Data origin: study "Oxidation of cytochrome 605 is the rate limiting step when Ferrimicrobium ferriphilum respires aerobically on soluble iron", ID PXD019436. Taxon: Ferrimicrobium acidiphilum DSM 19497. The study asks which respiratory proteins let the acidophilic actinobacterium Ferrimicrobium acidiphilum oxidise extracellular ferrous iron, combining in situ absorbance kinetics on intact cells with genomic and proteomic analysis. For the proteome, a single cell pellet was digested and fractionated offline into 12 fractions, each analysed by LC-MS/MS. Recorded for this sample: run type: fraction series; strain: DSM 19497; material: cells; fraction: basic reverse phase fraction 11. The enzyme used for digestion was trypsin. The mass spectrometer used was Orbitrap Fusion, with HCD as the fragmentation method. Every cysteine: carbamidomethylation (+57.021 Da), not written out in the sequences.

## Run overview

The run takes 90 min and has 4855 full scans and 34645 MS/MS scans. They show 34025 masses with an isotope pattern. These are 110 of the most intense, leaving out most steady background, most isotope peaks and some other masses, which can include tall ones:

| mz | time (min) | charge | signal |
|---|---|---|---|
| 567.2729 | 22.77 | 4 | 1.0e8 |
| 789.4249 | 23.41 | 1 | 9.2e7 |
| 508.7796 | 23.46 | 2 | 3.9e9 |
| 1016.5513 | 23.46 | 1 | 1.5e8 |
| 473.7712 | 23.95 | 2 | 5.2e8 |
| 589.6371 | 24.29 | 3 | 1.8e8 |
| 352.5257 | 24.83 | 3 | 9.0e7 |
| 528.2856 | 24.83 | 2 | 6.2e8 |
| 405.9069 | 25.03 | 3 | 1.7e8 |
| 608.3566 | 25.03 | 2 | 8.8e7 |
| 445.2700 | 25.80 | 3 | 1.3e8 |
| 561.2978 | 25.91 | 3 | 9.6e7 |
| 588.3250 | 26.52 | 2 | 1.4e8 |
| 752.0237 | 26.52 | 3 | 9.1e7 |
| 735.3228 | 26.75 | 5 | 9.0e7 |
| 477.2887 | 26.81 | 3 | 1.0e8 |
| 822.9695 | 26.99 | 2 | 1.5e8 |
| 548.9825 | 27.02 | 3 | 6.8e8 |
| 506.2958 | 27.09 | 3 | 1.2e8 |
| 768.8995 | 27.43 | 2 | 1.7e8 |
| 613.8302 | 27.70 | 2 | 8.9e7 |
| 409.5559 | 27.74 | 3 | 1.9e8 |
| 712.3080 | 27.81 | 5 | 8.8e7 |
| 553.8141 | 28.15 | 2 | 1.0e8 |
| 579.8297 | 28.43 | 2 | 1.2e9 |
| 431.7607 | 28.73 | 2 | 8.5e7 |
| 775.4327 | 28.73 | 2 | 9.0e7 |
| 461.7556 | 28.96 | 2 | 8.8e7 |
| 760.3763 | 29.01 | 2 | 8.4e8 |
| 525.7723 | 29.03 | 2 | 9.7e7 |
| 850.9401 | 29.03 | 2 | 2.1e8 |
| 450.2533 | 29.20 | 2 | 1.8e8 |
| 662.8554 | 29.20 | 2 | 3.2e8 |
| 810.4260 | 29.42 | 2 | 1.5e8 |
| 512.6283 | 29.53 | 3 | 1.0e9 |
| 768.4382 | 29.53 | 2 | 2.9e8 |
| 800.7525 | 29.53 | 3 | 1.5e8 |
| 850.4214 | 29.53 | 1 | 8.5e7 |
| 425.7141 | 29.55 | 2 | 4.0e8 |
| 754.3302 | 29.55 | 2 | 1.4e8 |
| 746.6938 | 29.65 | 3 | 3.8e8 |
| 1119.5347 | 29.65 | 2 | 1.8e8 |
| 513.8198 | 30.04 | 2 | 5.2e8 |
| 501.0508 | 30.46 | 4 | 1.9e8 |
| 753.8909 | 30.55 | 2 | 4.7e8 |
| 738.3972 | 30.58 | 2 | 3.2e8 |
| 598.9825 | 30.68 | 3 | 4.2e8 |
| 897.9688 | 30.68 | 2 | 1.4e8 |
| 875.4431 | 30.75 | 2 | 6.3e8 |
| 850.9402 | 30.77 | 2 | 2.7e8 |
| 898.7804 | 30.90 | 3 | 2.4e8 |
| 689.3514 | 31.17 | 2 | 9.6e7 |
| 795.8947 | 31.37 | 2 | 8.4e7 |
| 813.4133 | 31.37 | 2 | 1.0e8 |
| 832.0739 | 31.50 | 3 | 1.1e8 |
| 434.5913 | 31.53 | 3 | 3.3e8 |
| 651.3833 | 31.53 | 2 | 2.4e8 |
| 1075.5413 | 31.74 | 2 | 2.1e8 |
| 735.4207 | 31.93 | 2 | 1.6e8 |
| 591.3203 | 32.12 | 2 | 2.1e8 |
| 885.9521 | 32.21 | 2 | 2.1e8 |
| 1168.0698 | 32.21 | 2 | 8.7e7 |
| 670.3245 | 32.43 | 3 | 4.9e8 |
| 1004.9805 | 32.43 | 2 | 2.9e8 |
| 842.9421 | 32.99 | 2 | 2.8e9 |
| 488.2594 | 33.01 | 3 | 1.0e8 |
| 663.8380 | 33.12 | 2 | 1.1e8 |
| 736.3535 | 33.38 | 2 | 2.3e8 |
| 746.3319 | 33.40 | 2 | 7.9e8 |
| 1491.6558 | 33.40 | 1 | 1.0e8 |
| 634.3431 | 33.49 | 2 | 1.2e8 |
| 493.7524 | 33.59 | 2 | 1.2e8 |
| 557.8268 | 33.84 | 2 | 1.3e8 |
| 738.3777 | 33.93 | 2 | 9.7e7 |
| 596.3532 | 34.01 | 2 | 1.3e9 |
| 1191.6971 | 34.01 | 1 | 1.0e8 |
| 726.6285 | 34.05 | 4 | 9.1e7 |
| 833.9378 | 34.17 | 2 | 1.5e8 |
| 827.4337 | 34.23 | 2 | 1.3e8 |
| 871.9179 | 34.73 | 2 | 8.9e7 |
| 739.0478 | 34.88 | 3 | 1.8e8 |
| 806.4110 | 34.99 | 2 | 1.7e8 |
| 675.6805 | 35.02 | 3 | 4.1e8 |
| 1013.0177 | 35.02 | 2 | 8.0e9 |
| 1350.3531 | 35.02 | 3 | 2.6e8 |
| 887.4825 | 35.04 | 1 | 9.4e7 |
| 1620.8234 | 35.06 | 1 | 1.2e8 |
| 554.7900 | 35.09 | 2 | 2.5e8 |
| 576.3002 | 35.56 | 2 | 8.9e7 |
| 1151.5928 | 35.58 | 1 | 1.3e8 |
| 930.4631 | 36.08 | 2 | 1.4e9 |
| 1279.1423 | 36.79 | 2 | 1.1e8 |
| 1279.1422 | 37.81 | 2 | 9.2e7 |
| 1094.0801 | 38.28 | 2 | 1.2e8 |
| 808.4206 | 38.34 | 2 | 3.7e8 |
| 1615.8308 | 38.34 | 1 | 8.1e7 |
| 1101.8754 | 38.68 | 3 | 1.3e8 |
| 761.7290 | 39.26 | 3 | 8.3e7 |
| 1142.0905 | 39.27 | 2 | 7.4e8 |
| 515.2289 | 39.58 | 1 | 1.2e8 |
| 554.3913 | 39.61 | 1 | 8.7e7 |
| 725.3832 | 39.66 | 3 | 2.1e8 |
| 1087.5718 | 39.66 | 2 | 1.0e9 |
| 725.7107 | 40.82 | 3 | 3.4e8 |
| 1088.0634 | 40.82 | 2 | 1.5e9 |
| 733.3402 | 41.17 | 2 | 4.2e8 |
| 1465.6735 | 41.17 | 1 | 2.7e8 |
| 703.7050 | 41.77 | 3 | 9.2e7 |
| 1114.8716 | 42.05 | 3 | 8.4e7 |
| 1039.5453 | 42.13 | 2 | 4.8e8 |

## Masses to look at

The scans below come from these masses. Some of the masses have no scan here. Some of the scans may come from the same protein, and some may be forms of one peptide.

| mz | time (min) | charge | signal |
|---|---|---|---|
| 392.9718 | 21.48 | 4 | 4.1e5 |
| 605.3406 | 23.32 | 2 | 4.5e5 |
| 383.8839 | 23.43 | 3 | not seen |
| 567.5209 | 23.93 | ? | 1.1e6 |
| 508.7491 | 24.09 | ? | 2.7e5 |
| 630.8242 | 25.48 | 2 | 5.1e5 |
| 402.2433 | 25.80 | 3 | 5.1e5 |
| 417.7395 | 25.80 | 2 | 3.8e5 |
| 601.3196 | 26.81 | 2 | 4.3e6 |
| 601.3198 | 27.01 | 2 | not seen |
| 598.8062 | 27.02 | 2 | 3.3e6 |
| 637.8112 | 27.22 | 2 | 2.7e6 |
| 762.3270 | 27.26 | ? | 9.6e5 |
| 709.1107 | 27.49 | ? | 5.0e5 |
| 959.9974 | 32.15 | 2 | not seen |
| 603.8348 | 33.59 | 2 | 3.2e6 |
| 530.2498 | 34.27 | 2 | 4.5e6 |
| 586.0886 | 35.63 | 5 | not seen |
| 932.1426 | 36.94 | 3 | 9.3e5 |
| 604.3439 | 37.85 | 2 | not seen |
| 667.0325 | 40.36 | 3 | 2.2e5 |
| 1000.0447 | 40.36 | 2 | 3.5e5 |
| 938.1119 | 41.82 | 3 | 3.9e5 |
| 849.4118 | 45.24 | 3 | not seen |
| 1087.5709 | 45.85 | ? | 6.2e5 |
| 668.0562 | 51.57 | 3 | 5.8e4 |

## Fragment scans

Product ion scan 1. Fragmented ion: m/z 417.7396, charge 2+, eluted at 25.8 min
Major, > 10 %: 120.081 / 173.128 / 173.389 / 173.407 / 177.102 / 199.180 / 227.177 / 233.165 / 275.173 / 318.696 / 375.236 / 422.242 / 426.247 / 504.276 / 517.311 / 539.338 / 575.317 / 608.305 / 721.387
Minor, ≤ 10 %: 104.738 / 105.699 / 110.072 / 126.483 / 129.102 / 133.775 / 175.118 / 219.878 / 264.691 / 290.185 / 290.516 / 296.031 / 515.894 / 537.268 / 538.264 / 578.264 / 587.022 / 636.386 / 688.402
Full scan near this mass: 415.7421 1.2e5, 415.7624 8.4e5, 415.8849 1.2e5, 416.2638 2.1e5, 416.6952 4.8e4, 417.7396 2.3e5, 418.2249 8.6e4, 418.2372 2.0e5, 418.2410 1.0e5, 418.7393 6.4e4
Sequences that fit:
- ILADFGAK - 99%
Fragment annotation: 120.081 F immonium, 129.102 y1-H2O, 199.180 a2, 227.177 b2, 275.173 y3, 422.242 y4, 537.268 y5, 608.305 y6, 721.387 y7
Likely interfering peptide: FIAELSR (2+, m/z 418.24): 175.118 y1, 375.236 y3, 504.276 y4, 575.317 y5, 688.402 y6

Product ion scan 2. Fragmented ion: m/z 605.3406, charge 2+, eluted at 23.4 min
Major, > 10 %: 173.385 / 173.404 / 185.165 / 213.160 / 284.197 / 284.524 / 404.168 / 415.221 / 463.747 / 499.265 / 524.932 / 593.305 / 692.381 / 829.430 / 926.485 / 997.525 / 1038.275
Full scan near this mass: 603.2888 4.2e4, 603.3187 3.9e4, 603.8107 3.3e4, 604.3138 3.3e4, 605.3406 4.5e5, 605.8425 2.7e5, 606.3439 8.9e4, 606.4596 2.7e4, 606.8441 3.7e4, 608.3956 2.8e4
Sequences that fit:
- VIAPHVGGAFGGK - 90%
Fragment annotation: 185.165 a2, 213.160 b2, 284.197 b3, 415.221 y9++, 463.747 y10++, 499.265 y11++, 593.305 y7, 829.430 y9, 926.485 y10, 997.525 y11

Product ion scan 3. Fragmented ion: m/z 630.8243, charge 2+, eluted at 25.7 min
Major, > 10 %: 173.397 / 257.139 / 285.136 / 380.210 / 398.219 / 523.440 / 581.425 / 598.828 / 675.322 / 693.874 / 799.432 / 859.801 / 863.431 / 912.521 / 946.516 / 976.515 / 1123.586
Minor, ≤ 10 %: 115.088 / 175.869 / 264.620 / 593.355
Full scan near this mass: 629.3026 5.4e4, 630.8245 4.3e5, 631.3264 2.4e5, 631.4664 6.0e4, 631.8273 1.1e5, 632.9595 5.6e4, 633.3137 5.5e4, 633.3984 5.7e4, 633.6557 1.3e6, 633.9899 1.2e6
Sequences that fit:
- HFLPLTEM[+15.9949]TR - 90%
Fragment annotation: 257.139 a2, 285.136 b2, 380.210 b3-H2O, 398.219 b3, 598.828 prec-CH4SO++, 799.432 y7-CH4SO, 863.431 y7, 912.521 y8-CH4SO, 976.515 y8, 1123.586 y9

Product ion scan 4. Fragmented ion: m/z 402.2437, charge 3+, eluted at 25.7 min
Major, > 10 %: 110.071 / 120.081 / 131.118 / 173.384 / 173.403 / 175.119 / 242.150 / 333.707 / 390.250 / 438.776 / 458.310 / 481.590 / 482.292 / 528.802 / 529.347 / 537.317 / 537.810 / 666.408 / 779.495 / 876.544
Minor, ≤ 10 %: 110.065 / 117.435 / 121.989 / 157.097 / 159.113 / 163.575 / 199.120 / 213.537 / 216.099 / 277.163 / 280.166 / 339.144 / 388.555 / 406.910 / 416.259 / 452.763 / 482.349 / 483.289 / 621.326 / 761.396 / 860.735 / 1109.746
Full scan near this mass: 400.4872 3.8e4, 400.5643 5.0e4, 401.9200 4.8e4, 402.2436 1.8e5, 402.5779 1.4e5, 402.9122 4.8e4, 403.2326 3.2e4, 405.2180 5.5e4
Sequences that fit:
- IQSPLHAGIIR - 99%
Fragment annotation: 110.071 H immonium, 175.119 y1, 216.099 internal QS, 242.150 b2, 333.707 y6++, 390.250 y7++, 438.776 y8++, 458.310 y4, 482.292 y9++, 529.347 y5, 537.317 y10-H2O++, 537.810 y10-NH3++, 666.408 y6, 779.495 y7, 876.544 y8

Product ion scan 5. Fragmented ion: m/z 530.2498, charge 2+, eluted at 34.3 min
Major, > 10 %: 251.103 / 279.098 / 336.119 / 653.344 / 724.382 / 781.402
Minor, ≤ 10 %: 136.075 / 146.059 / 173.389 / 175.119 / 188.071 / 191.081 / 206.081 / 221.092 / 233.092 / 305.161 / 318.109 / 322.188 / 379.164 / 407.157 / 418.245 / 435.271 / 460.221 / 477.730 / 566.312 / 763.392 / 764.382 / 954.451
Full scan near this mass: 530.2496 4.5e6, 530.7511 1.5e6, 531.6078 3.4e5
Sequences that fit:
- DYGASMLFR - 99%
Fragment annotation: 136.075 Y immonium, 175.119 y1, 221.092 internal YG, 251.103 a2, 279.098 b2, 305.161 y2-NH3, 318.109 b3-H2O, 322.188 y2, 336.119 b3, 379.164 a4, 407.157 b4, 418.245 y3-NH3, 435.271 y3, 566.312 y4, 653.344 y5, 724.382 y6, 763.392 y7-H2O, 764.382 y7-NH3, 781.402 y7

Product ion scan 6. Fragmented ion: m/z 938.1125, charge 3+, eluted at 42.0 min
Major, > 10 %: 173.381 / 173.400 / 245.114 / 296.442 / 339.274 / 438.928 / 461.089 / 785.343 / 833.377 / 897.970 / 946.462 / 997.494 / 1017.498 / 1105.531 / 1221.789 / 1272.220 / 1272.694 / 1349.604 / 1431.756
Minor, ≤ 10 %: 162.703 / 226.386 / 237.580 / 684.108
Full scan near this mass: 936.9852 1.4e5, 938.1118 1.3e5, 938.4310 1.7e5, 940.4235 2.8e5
Sequences that fit:
- EHFAAYGQPYFEELIALEDAQSQR - 60%
- something unlisted - 40%
Fragment annotation: 785.343 b13++, 833.377 y7, 946.462 y8, 1017.498 y9

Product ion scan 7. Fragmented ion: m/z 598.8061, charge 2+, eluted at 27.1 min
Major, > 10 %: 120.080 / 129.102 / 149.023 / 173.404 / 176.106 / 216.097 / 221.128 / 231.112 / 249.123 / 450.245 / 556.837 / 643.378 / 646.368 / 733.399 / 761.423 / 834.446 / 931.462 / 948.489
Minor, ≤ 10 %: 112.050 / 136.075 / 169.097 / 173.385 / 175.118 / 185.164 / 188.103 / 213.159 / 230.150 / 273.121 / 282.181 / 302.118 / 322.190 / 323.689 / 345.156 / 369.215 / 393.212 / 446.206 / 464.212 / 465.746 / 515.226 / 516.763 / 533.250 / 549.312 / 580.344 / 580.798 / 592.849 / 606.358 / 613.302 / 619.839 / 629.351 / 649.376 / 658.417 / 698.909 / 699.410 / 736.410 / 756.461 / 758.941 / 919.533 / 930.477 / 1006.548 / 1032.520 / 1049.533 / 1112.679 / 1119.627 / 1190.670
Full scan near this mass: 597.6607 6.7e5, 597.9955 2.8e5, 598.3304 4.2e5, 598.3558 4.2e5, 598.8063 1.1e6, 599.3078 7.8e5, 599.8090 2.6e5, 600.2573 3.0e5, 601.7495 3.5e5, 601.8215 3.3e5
Sequences that fit:
- FTNTSPVGAFR - 99%
Fragment annotation: 120.080 F immonium, 175.118 y1, 188.103 internal TN-CO, 216.097 internal TN, 221.128 a2, 231.112 b2-H2O, 249.123 b2, 322.190 y2, 323.689 y6++, 345.156 b3-H2O, 446.206 b4-H2O, 450.245 y4, 464.212 b4, 465.746 y9-H2O++, 516.763 y10-NH3++, 549.312 y5, 646.368 y6, 733.399 y7, 834.446 y8, 930.477 y9-H2O, 931.462 y9-NH3, 948.489 y9, 1032.520 y10-NH3, 1049.533 y10

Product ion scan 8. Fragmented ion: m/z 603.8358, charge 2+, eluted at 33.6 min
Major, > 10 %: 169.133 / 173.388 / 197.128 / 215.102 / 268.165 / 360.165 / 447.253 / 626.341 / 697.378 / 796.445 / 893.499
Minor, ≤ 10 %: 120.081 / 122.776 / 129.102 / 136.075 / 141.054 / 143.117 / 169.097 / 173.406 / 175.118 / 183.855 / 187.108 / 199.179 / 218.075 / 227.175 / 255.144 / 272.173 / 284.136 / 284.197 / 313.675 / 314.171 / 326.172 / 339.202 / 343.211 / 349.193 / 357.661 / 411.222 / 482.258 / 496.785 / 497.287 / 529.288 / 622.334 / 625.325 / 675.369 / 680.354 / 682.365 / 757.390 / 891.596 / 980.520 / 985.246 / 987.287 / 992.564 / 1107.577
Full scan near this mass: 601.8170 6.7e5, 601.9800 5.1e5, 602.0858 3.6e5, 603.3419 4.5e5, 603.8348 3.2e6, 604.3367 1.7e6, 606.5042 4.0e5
Sequences that fit:
- VDVPVAPWAPR - 99%
Fragment annotation: 169.097 internal AP, 169.133 internal VP-CO, 175.118 y1, 187.108 a2, 197.128 internal VP, 215.102 b2, 255.144 y2-NH3, 268.165 internal PVA, 272.173 y2, 313.675 y5++, 314.171 b3, 343.211 y3, 349.193 y6++, 411.222 b4, 447.253 y8++, 496.785 y9++, 529.288 y4, 622.334 internal PVAPWA, 626.341 y5, 680.354 y6-NH3, 697.378 y6, 796.445 y7, 893.499 y8, 992.564 y9, 1107.577 y10

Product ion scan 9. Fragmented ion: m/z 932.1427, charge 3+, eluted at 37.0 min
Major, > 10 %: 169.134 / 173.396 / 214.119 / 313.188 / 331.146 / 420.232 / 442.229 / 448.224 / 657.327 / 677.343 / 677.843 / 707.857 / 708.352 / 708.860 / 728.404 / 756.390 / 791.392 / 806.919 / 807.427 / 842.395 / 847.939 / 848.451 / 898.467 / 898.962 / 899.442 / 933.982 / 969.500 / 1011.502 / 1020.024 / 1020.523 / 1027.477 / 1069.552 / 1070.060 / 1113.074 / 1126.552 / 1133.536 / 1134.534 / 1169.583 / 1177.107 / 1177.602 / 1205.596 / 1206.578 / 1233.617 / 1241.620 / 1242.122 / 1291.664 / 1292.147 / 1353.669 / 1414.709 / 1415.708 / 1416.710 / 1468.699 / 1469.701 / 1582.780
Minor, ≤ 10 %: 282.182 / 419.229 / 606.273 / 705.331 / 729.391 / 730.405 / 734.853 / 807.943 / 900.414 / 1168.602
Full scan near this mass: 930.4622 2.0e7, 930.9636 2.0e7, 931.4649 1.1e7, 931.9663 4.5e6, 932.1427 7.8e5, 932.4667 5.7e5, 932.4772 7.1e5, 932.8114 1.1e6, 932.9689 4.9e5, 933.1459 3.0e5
Sequences that fit:
- VNVEQSVTAATLLDGGIVQGHVDCVGR - 99%
Fragment annotation: 214.119 b2, 313.188 b3, 442.229 b4, 606.273 y5, 657.327 b6, 677.343 y13++, 677.843 y13++ M+1, 705.331 y6, 734.853 y14++, 756.390 b7, 791.392 y15++, 842.395 y7, 847.939 y16++, 898.467 y17++, 898.962 y17++ M+1, 933.982 y18++, 969.500 y19++, 1011.502 y20-NH3++, 1020.024 y20++, 1020.523 y20++ M+1, 1027.477 y9, 1069.552 y21++, 1070.060 y21++ M+1, 1113.074 y22++, 1126.552 y10, 1168.602 y23-NH3++, 1177.107 y23++, 1177.602 y23++ M+1, 1241.620 y24++, 1242.122 y24++ M+1, 1353.669 y13, 1468.699 y14, 1469.701 y14 M+1

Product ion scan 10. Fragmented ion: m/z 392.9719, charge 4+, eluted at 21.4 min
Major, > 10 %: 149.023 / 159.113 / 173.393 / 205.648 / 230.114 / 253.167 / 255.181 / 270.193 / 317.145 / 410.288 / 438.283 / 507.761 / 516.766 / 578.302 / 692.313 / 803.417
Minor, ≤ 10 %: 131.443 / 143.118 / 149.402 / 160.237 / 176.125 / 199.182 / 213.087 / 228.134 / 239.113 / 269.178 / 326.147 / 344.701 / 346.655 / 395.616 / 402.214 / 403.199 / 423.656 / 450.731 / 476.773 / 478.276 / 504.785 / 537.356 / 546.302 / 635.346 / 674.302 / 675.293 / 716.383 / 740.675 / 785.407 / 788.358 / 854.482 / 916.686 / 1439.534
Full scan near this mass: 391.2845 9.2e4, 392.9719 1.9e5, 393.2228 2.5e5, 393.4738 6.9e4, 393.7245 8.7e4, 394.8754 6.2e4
Sequences that fit:
- LRPAVGGIIHTHSPN - 99%
Fragment annotation: 213.087 y2-NH3, 228.134 internal AVG, 230.114 y2, 239.113 internal HT, 253.167 b2-NH3, 269.178 b5++, 270.193 b2, 317.145 y3, 326.147 internal THS, 346.655 y6++, 403.199 y7++, 410.288 a4, 438.283 b4, 507.761 y10-H2O++, 516.766 y10++, 537.356 b5, 674.302 y6-H2O, 675.293 y6-NH3, 692.313 y6

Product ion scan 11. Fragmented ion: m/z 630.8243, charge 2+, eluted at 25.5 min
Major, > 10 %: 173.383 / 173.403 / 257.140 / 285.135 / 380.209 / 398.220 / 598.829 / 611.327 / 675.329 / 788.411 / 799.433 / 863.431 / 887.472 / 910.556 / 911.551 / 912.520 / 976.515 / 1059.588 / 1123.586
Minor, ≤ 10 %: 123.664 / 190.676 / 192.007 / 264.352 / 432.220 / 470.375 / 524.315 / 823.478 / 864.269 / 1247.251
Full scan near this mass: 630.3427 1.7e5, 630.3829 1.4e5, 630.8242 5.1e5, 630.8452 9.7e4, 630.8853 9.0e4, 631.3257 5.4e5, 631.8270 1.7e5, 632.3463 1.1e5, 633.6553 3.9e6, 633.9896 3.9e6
Same precursor as scan 3 and at about the same time. The peaks in common include that scan's b2, b3, y7, y8 and y9.
Sequences that fit:
- HFLPLTEM[+15.9949]TR - 90%
Fragment annotation: 257.140 a2, 285.135 b2, 380.209 b3-H2O, 398.220 b3, 432.220 y7++, 598.829 prec-CH4SO++, 799.433 y7-CH4SO, 863.431 y7, 912.520 y8-CH4SO, 976.515 y8, 1059.588 y9-CH4SO, 1123.586 y9

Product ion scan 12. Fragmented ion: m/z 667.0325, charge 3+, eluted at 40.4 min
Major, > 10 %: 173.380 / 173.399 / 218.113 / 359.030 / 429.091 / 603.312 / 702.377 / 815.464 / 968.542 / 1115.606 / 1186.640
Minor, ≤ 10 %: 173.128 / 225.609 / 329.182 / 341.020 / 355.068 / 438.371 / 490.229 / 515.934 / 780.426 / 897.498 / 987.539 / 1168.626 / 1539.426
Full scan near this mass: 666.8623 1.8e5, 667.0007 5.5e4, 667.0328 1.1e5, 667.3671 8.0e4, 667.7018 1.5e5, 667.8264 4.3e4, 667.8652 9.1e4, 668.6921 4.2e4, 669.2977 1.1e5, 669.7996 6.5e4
Sequences that fit:
- SLQIGGSAVAGATAIVLDEAR - 90%
Fragment annotation: 173.128 a2, 329.182 b3, 490.229 y4, 603.312 y5, 702.377 y6, 815.464 y7, 987.539 y9, 1115.606 y11, 1168.626 y12-H2O, 1186.640 y12

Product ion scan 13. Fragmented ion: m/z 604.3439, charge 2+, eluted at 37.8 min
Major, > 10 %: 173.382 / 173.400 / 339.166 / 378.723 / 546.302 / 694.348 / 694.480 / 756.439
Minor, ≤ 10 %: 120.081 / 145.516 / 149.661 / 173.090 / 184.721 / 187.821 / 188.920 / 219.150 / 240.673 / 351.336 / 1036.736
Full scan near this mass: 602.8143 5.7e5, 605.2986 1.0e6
Sequences that fit:
- [-17.0265]-QNLIPIVQSGR - 90%
Fragment annotation: 339.166 b3, 378.723 y7++, 546.302 y5, 756.439 y7

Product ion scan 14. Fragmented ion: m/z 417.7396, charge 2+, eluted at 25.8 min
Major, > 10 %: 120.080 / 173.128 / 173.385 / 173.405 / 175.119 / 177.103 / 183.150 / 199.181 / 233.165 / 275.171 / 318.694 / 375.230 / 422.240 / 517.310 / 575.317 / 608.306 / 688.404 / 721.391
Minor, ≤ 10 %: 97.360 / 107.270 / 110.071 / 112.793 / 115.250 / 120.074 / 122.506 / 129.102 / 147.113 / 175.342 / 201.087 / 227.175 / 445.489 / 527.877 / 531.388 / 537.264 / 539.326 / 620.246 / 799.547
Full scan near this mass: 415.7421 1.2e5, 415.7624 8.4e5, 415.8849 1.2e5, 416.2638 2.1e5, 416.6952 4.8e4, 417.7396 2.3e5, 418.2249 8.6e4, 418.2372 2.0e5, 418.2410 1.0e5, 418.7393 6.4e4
Same precursor as scan 1 and at about the same time. Recurring here: scan 1's b2, y3, y4, y5, y6 and y7.
Sequences that fit:
- ILADFGAK - 99%
Fragment annotation: 120.080 F immonium, 129.102 y1-H2O, 147.113 y1, 199.181 a2, 227.175 b2, 275.171 y3, 422.240 y4, 537.264 y5, 608.306 y6, 721.391 y7

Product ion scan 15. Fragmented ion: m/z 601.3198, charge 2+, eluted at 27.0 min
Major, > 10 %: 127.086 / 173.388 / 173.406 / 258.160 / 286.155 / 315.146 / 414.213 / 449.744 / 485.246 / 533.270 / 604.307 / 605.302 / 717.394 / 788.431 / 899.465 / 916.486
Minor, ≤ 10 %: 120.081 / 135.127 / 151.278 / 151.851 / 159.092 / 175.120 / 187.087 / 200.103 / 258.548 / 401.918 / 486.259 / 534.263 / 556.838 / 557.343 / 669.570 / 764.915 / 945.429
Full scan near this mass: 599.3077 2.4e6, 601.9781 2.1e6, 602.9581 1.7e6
Sequences that fit:
- VWQAIATAGER - 99%
Fragment annotation: 159.092 W immonium, 175.120 y1, 200.103 internal QA, 258.160 a2, 286.155 b2, 315.146 internal WQ, 414.213 b3, 449.744 y9-H2O++, 485.246 b4, 533.270 y5, 604.307 y6, 717.394 y7, 788.431 y8, 899.465 y9-NH3, 916.486 y9

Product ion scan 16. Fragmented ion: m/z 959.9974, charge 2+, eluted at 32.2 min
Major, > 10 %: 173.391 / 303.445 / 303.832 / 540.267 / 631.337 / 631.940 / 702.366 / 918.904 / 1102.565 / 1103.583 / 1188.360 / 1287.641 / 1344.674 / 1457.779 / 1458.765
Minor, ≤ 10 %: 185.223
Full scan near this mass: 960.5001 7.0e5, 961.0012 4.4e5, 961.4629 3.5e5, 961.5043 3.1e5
Sequences that fit:
- VSQFLGGQGTELANGIEAK - 90%
Fragment annotation: 631.337 y6, 702.366 y7, 1102.565 y11, 1287.641 y13, 1344.674 y14, 1457.779 y15

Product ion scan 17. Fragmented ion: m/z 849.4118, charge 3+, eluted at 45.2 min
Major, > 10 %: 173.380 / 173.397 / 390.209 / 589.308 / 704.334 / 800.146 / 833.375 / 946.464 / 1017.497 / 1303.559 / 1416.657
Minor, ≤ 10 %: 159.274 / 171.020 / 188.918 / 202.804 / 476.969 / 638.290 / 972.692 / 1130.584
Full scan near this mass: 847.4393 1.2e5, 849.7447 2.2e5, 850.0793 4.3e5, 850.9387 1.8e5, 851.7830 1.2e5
Sequences that fit:
- FAAYGQPYFEELIALEDAQSQR - 90%
Fragment annotation: 390.209 y3, 589.308 y5, 638.290 b6, 704.334 y6, 833.375 y7, 946.464 y8, 1017.497 y9, 1130.584 y10, 1303.559 b11, 1416.657 b12

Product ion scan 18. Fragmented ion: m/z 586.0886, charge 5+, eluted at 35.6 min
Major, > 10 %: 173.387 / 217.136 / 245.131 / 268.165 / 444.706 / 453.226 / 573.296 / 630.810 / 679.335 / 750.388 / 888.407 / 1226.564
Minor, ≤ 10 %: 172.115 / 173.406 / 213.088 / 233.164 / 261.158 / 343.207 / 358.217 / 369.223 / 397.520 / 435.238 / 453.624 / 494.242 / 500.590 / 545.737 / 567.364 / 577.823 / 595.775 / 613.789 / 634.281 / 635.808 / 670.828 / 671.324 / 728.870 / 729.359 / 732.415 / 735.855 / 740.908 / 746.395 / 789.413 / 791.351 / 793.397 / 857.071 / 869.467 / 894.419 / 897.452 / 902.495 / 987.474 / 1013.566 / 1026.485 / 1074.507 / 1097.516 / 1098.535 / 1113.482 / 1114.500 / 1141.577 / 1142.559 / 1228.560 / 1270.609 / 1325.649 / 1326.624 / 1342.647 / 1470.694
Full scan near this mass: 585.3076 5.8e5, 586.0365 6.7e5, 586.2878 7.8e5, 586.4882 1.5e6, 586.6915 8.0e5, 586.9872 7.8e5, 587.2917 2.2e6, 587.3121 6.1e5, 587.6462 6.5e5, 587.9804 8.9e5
Sequences that fit:
- MILFQEHELEAEVPDFEHGGFKPAR - 99%
Fragment annotation: 213.088 internal PD, 217.136 a2, 233.164 internal LF-CO, 245.131 b2, 261.158 internal LF, 343.207 y3, 358.217 b3, 435.238 y8++, 453.226 y12+++, 573.296 y10++, 630.810 y11++, 635.808 b10++, 670.828 y12-NH3++, 671.324 b11++, 679.335 y12++, 728.870 y13++, 732.415 y7, 735.855 b12++, 793.397 y14++, 857.071 y22+++, 869.467 y8, 894.419 b23+++, 1074.507 y19-NH3++, 1141.577 b9, 1228.560 b21++, 1270.609 b10, 1470.694 b12

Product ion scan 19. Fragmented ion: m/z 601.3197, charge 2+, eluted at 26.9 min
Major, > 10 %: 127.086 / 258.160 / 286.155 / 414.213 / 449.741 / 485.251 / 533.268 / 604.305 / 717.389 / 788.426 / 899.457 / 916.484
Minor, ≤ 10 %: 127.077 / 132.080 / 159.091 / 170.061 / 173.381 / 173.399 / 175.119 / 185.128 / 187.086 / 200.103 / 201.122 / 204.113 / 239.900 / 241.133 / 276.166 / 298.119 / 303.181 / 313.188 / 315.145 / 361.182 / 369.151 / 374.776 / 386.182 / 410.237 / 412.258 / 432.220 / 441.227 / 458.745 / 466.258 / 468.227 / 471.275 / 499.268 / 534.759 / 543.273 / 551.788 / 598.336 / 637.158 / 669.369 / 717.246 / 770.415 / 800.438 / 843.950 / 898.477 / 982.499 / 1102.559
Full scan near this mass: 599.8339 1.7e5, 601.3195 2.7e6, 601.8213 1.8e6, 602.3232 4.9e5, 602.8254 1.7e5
Same precursor as scan 15 and at about the same time. Recurring here: scan 15's b3, b4, y1, y5, y6, y7, y8 and y9.
Sequences that fit:
- VWQAIATAGER - 99%
Fragment annotation: 159.091 W immonium, 175.119 y1, 185.128 internal AI, 200.103 internal QA, 258.160 a2, 286.155 b2, 313.188 internal QAI, 315.145 internal WQ, 361.182 y3, 386.182 internal WQA, 414.213 b3, 432.220 y4, 449.741 y9-H2O++, 458.745 y9++, 468.227 b4-NH3, 485.251 b4, 499.268 internal WQAI, 533.268 y5, 543.273 y10-NH3++, 551.788 y10++, 598.336 b5, 604.305 y6, 669.369 b6, 717.389 y7, 770.415 b7, 788.426 y8, 898.477 b9, 899.457 y9-NH3, 916.484 y9, 1102.559 y10

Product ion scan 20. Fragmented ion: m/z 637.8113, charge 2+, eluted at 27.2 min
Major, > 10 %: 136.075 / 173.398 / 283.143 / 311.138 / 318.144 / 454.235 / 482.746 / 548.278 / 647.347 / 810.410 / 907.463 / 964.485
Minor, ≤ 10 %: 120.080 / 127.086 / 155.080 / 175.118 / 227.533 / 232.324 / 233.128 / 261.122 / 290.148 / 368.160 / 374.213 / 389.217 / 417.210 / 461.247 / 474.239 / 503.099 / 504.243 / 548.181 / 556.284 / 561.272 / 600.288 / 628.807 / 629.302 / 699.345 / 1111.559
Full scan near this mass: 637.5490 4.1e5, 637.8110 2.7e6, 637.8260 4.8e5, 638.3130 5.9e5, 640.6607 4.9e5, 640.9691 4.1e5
Sequences that fit:
- YFGPYVSSGAAR - 99%
Fragment annotation: 120.080 F immonium, 127.086 internal GP-CO, 136.075 Y immonium, 155.080 internal GP, 175.118 y1, 233.128 internal PY-CO, 261.122 internal PY, 283.143 a2, 311.138 b2, 318.144 internal GPY, 368.160 b3, 374.213 y4, 417.210 internal GPYV, 454.235 y9++, 461.247 y5, 482.746 y10++, 548.278 y6, 556.284 y11++, 628.807 prec-H2O++, 629.302 prec-NH3++, 647.347 y7, 810.410 y8, 907.463 y9, 964.485 y10, 1111.559 y11

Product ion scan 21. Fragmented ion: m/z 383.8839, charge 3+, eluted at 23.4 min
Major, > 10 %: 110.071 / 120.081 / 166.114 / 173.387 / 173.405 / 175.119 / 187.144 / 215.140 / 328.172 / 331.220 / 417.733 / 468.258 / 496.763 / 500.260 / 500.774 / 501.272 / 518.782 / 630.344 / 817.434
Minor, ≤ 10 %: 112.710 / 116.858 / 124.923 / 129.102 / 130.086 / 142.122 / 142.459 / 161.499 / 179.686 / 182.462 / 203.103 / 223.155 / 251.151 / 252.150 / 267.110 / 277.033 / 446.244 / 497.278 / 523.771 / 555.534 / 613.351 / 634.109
Sequences that fit:
- ITTGFLADRR - 99%
Fragment annotation: 120.081 F immonium, 166.114 y2++, 175.119 y1, 187.144 a2, 203.103 internal TT, 215.140 b2, 331.220 y2, 417.733 y7++, 446.244 y3, 468.258 y8++, 500.260 y4-NH3, 518.782 y9++, 817.434 y7-NH3

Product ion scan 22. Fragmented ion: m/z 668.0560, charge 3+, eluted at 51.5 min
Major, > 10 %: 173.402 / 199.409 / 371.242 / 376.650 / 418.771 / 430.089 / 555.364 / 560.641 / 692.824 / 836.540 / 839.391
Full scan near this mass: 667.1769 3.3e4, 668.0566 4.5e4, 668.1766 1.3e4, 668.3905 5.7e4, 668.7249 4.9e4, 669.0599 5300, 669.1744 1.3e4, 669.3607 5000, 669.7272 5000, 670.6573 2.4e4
Sequences that fit:
- LTLPFNYLGFPALALPVR - 60%
- something unlisted - 40%
Fragment annotation: 371.242 y3, 418.771 y8++, 555.364 y5, 836.540 y8

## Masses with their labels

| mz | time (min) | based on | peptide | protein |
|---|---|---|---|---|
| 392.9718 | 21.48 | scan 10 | LRPAVGGIIHTHSPN | ulaF |
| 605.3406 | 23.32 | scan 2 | VIAPHVGGAFGGK | cutL4 |
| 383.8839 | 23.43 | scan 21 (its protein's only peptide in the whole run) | ITTGFLADRR | Major facilitator superfamily protein (A0A0D8FUV4) (rests on one peptide) |
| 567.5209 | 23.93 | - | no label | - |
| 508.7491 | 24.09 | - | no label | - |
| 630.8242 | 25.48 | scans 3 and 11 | HFLPLTEM[+15.9949]TR | Galactose-1-phosphate uridylyltransferase (A0A0D8FYY5) |
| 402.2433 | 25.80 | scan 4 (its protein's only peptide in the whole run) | IQSPLHAGIIR | Flippase-like domain-containing protein (A0A0D8FVA0) (rests on one peptide) |
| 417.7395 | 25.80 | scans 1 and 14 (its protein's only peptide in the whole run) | ILADFGAK | bbsF1 (rests on one peptide) |
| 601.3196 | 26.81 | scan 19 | VWQAIATAGER | cutL4 |
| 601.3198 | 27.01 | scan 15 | VWQAIATAGER | cutL4 |
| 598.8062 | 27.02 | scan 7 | FTNTSPVGAFR | cutL4 |
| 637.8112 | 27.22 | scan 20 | YFGPYVSSGAAR | uvrC |
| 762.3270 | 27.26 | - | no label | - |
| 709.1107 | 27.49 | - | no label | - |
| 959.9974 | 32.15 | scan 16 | VSQFLGGQGTELANGIEAK | uvrC |
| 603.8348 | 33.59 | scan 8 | VDVPVAPWAPR | ulaF |
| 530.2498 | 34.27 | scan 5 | DYGASMLFR | Galactose-1-phosphate uridylyltransferase (A0A0D8FYY5) |
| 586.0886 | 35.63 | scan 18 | MILFQEHELEAEVPDFEHGGFKPAR | Galactose-1-phosphate uridylyltransferase (A0A0D8FYY5) |
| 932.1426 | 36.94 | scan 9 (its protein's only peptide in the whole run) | VNVEQSVTAATLLDGGIVQGHVDCVGR | ribE (rests on one peptide) |
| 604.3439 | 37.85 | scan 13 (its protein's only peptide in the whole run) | [-17.0265]-QNLIPIVQSGR | Phosphodiester glycosidase domain-containing protein (A0A0D8FYJ1) (rests on one peptide) |
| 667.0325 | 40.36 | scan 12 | SLQIGGSAVAGATAIVLDEAR | cutL4 |
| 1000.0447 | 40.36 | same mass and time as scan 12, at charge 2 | SLQIGGSAVAGATAIVLDEAR | cutL4 |
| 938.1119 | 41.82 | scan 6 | EHFAAYGQPYFEELIALEDAQSQR (uncertain) | Galactose-1-phosphate uridylyltransferase (A0A0D8FYY5), if the peptide is right |
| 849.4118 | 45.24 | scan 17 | FAAYGQPYFEELIALEDAQSQR | Galactose-1-phosphate uridylyltransferase (A0A0D8FYY5) |
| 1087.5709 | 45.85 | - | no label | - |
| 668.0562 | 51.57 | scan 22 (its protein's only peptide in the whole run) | LTLPFNYLGFPALALPVR (uncertain) | gatA2, if the peptide is right (rests on one peptide) |

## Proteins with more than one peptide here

- Scans 2, 7, 12, 15 and 19: 4 peptides of Carbon monoxide dehydrogenase large chain (cutL4, A0A0D8FQ56). These scans cover residues 235-247, 348-358, 528-548 and 750-760 of its 792 residues.
- Scans 3, 5, 11, 17 and 18: 4 peptides of Galactose-1-phosphate uridylyltransferase (FEAC_00740, A0A0D8FYY5). These scans cover residues 1-25, 115-124, 193-214 and 289-297 of its 345 residues. Scan 6 may belong here too.
- Scans 8 and 10: 2 peptides of L-ribulose-5-phosphate 4-epimerase UlaF (ulaF, A0A0D8FSC0). These scans cover residues 85-99 and 124-134 of its 215 residues.
- Scans 16 and 20: 2 peptides of UvrABC system protein C (uvrC, A0A0D8FUS6). These scans cover residues 126-137 and 195-213 of its 626 residues.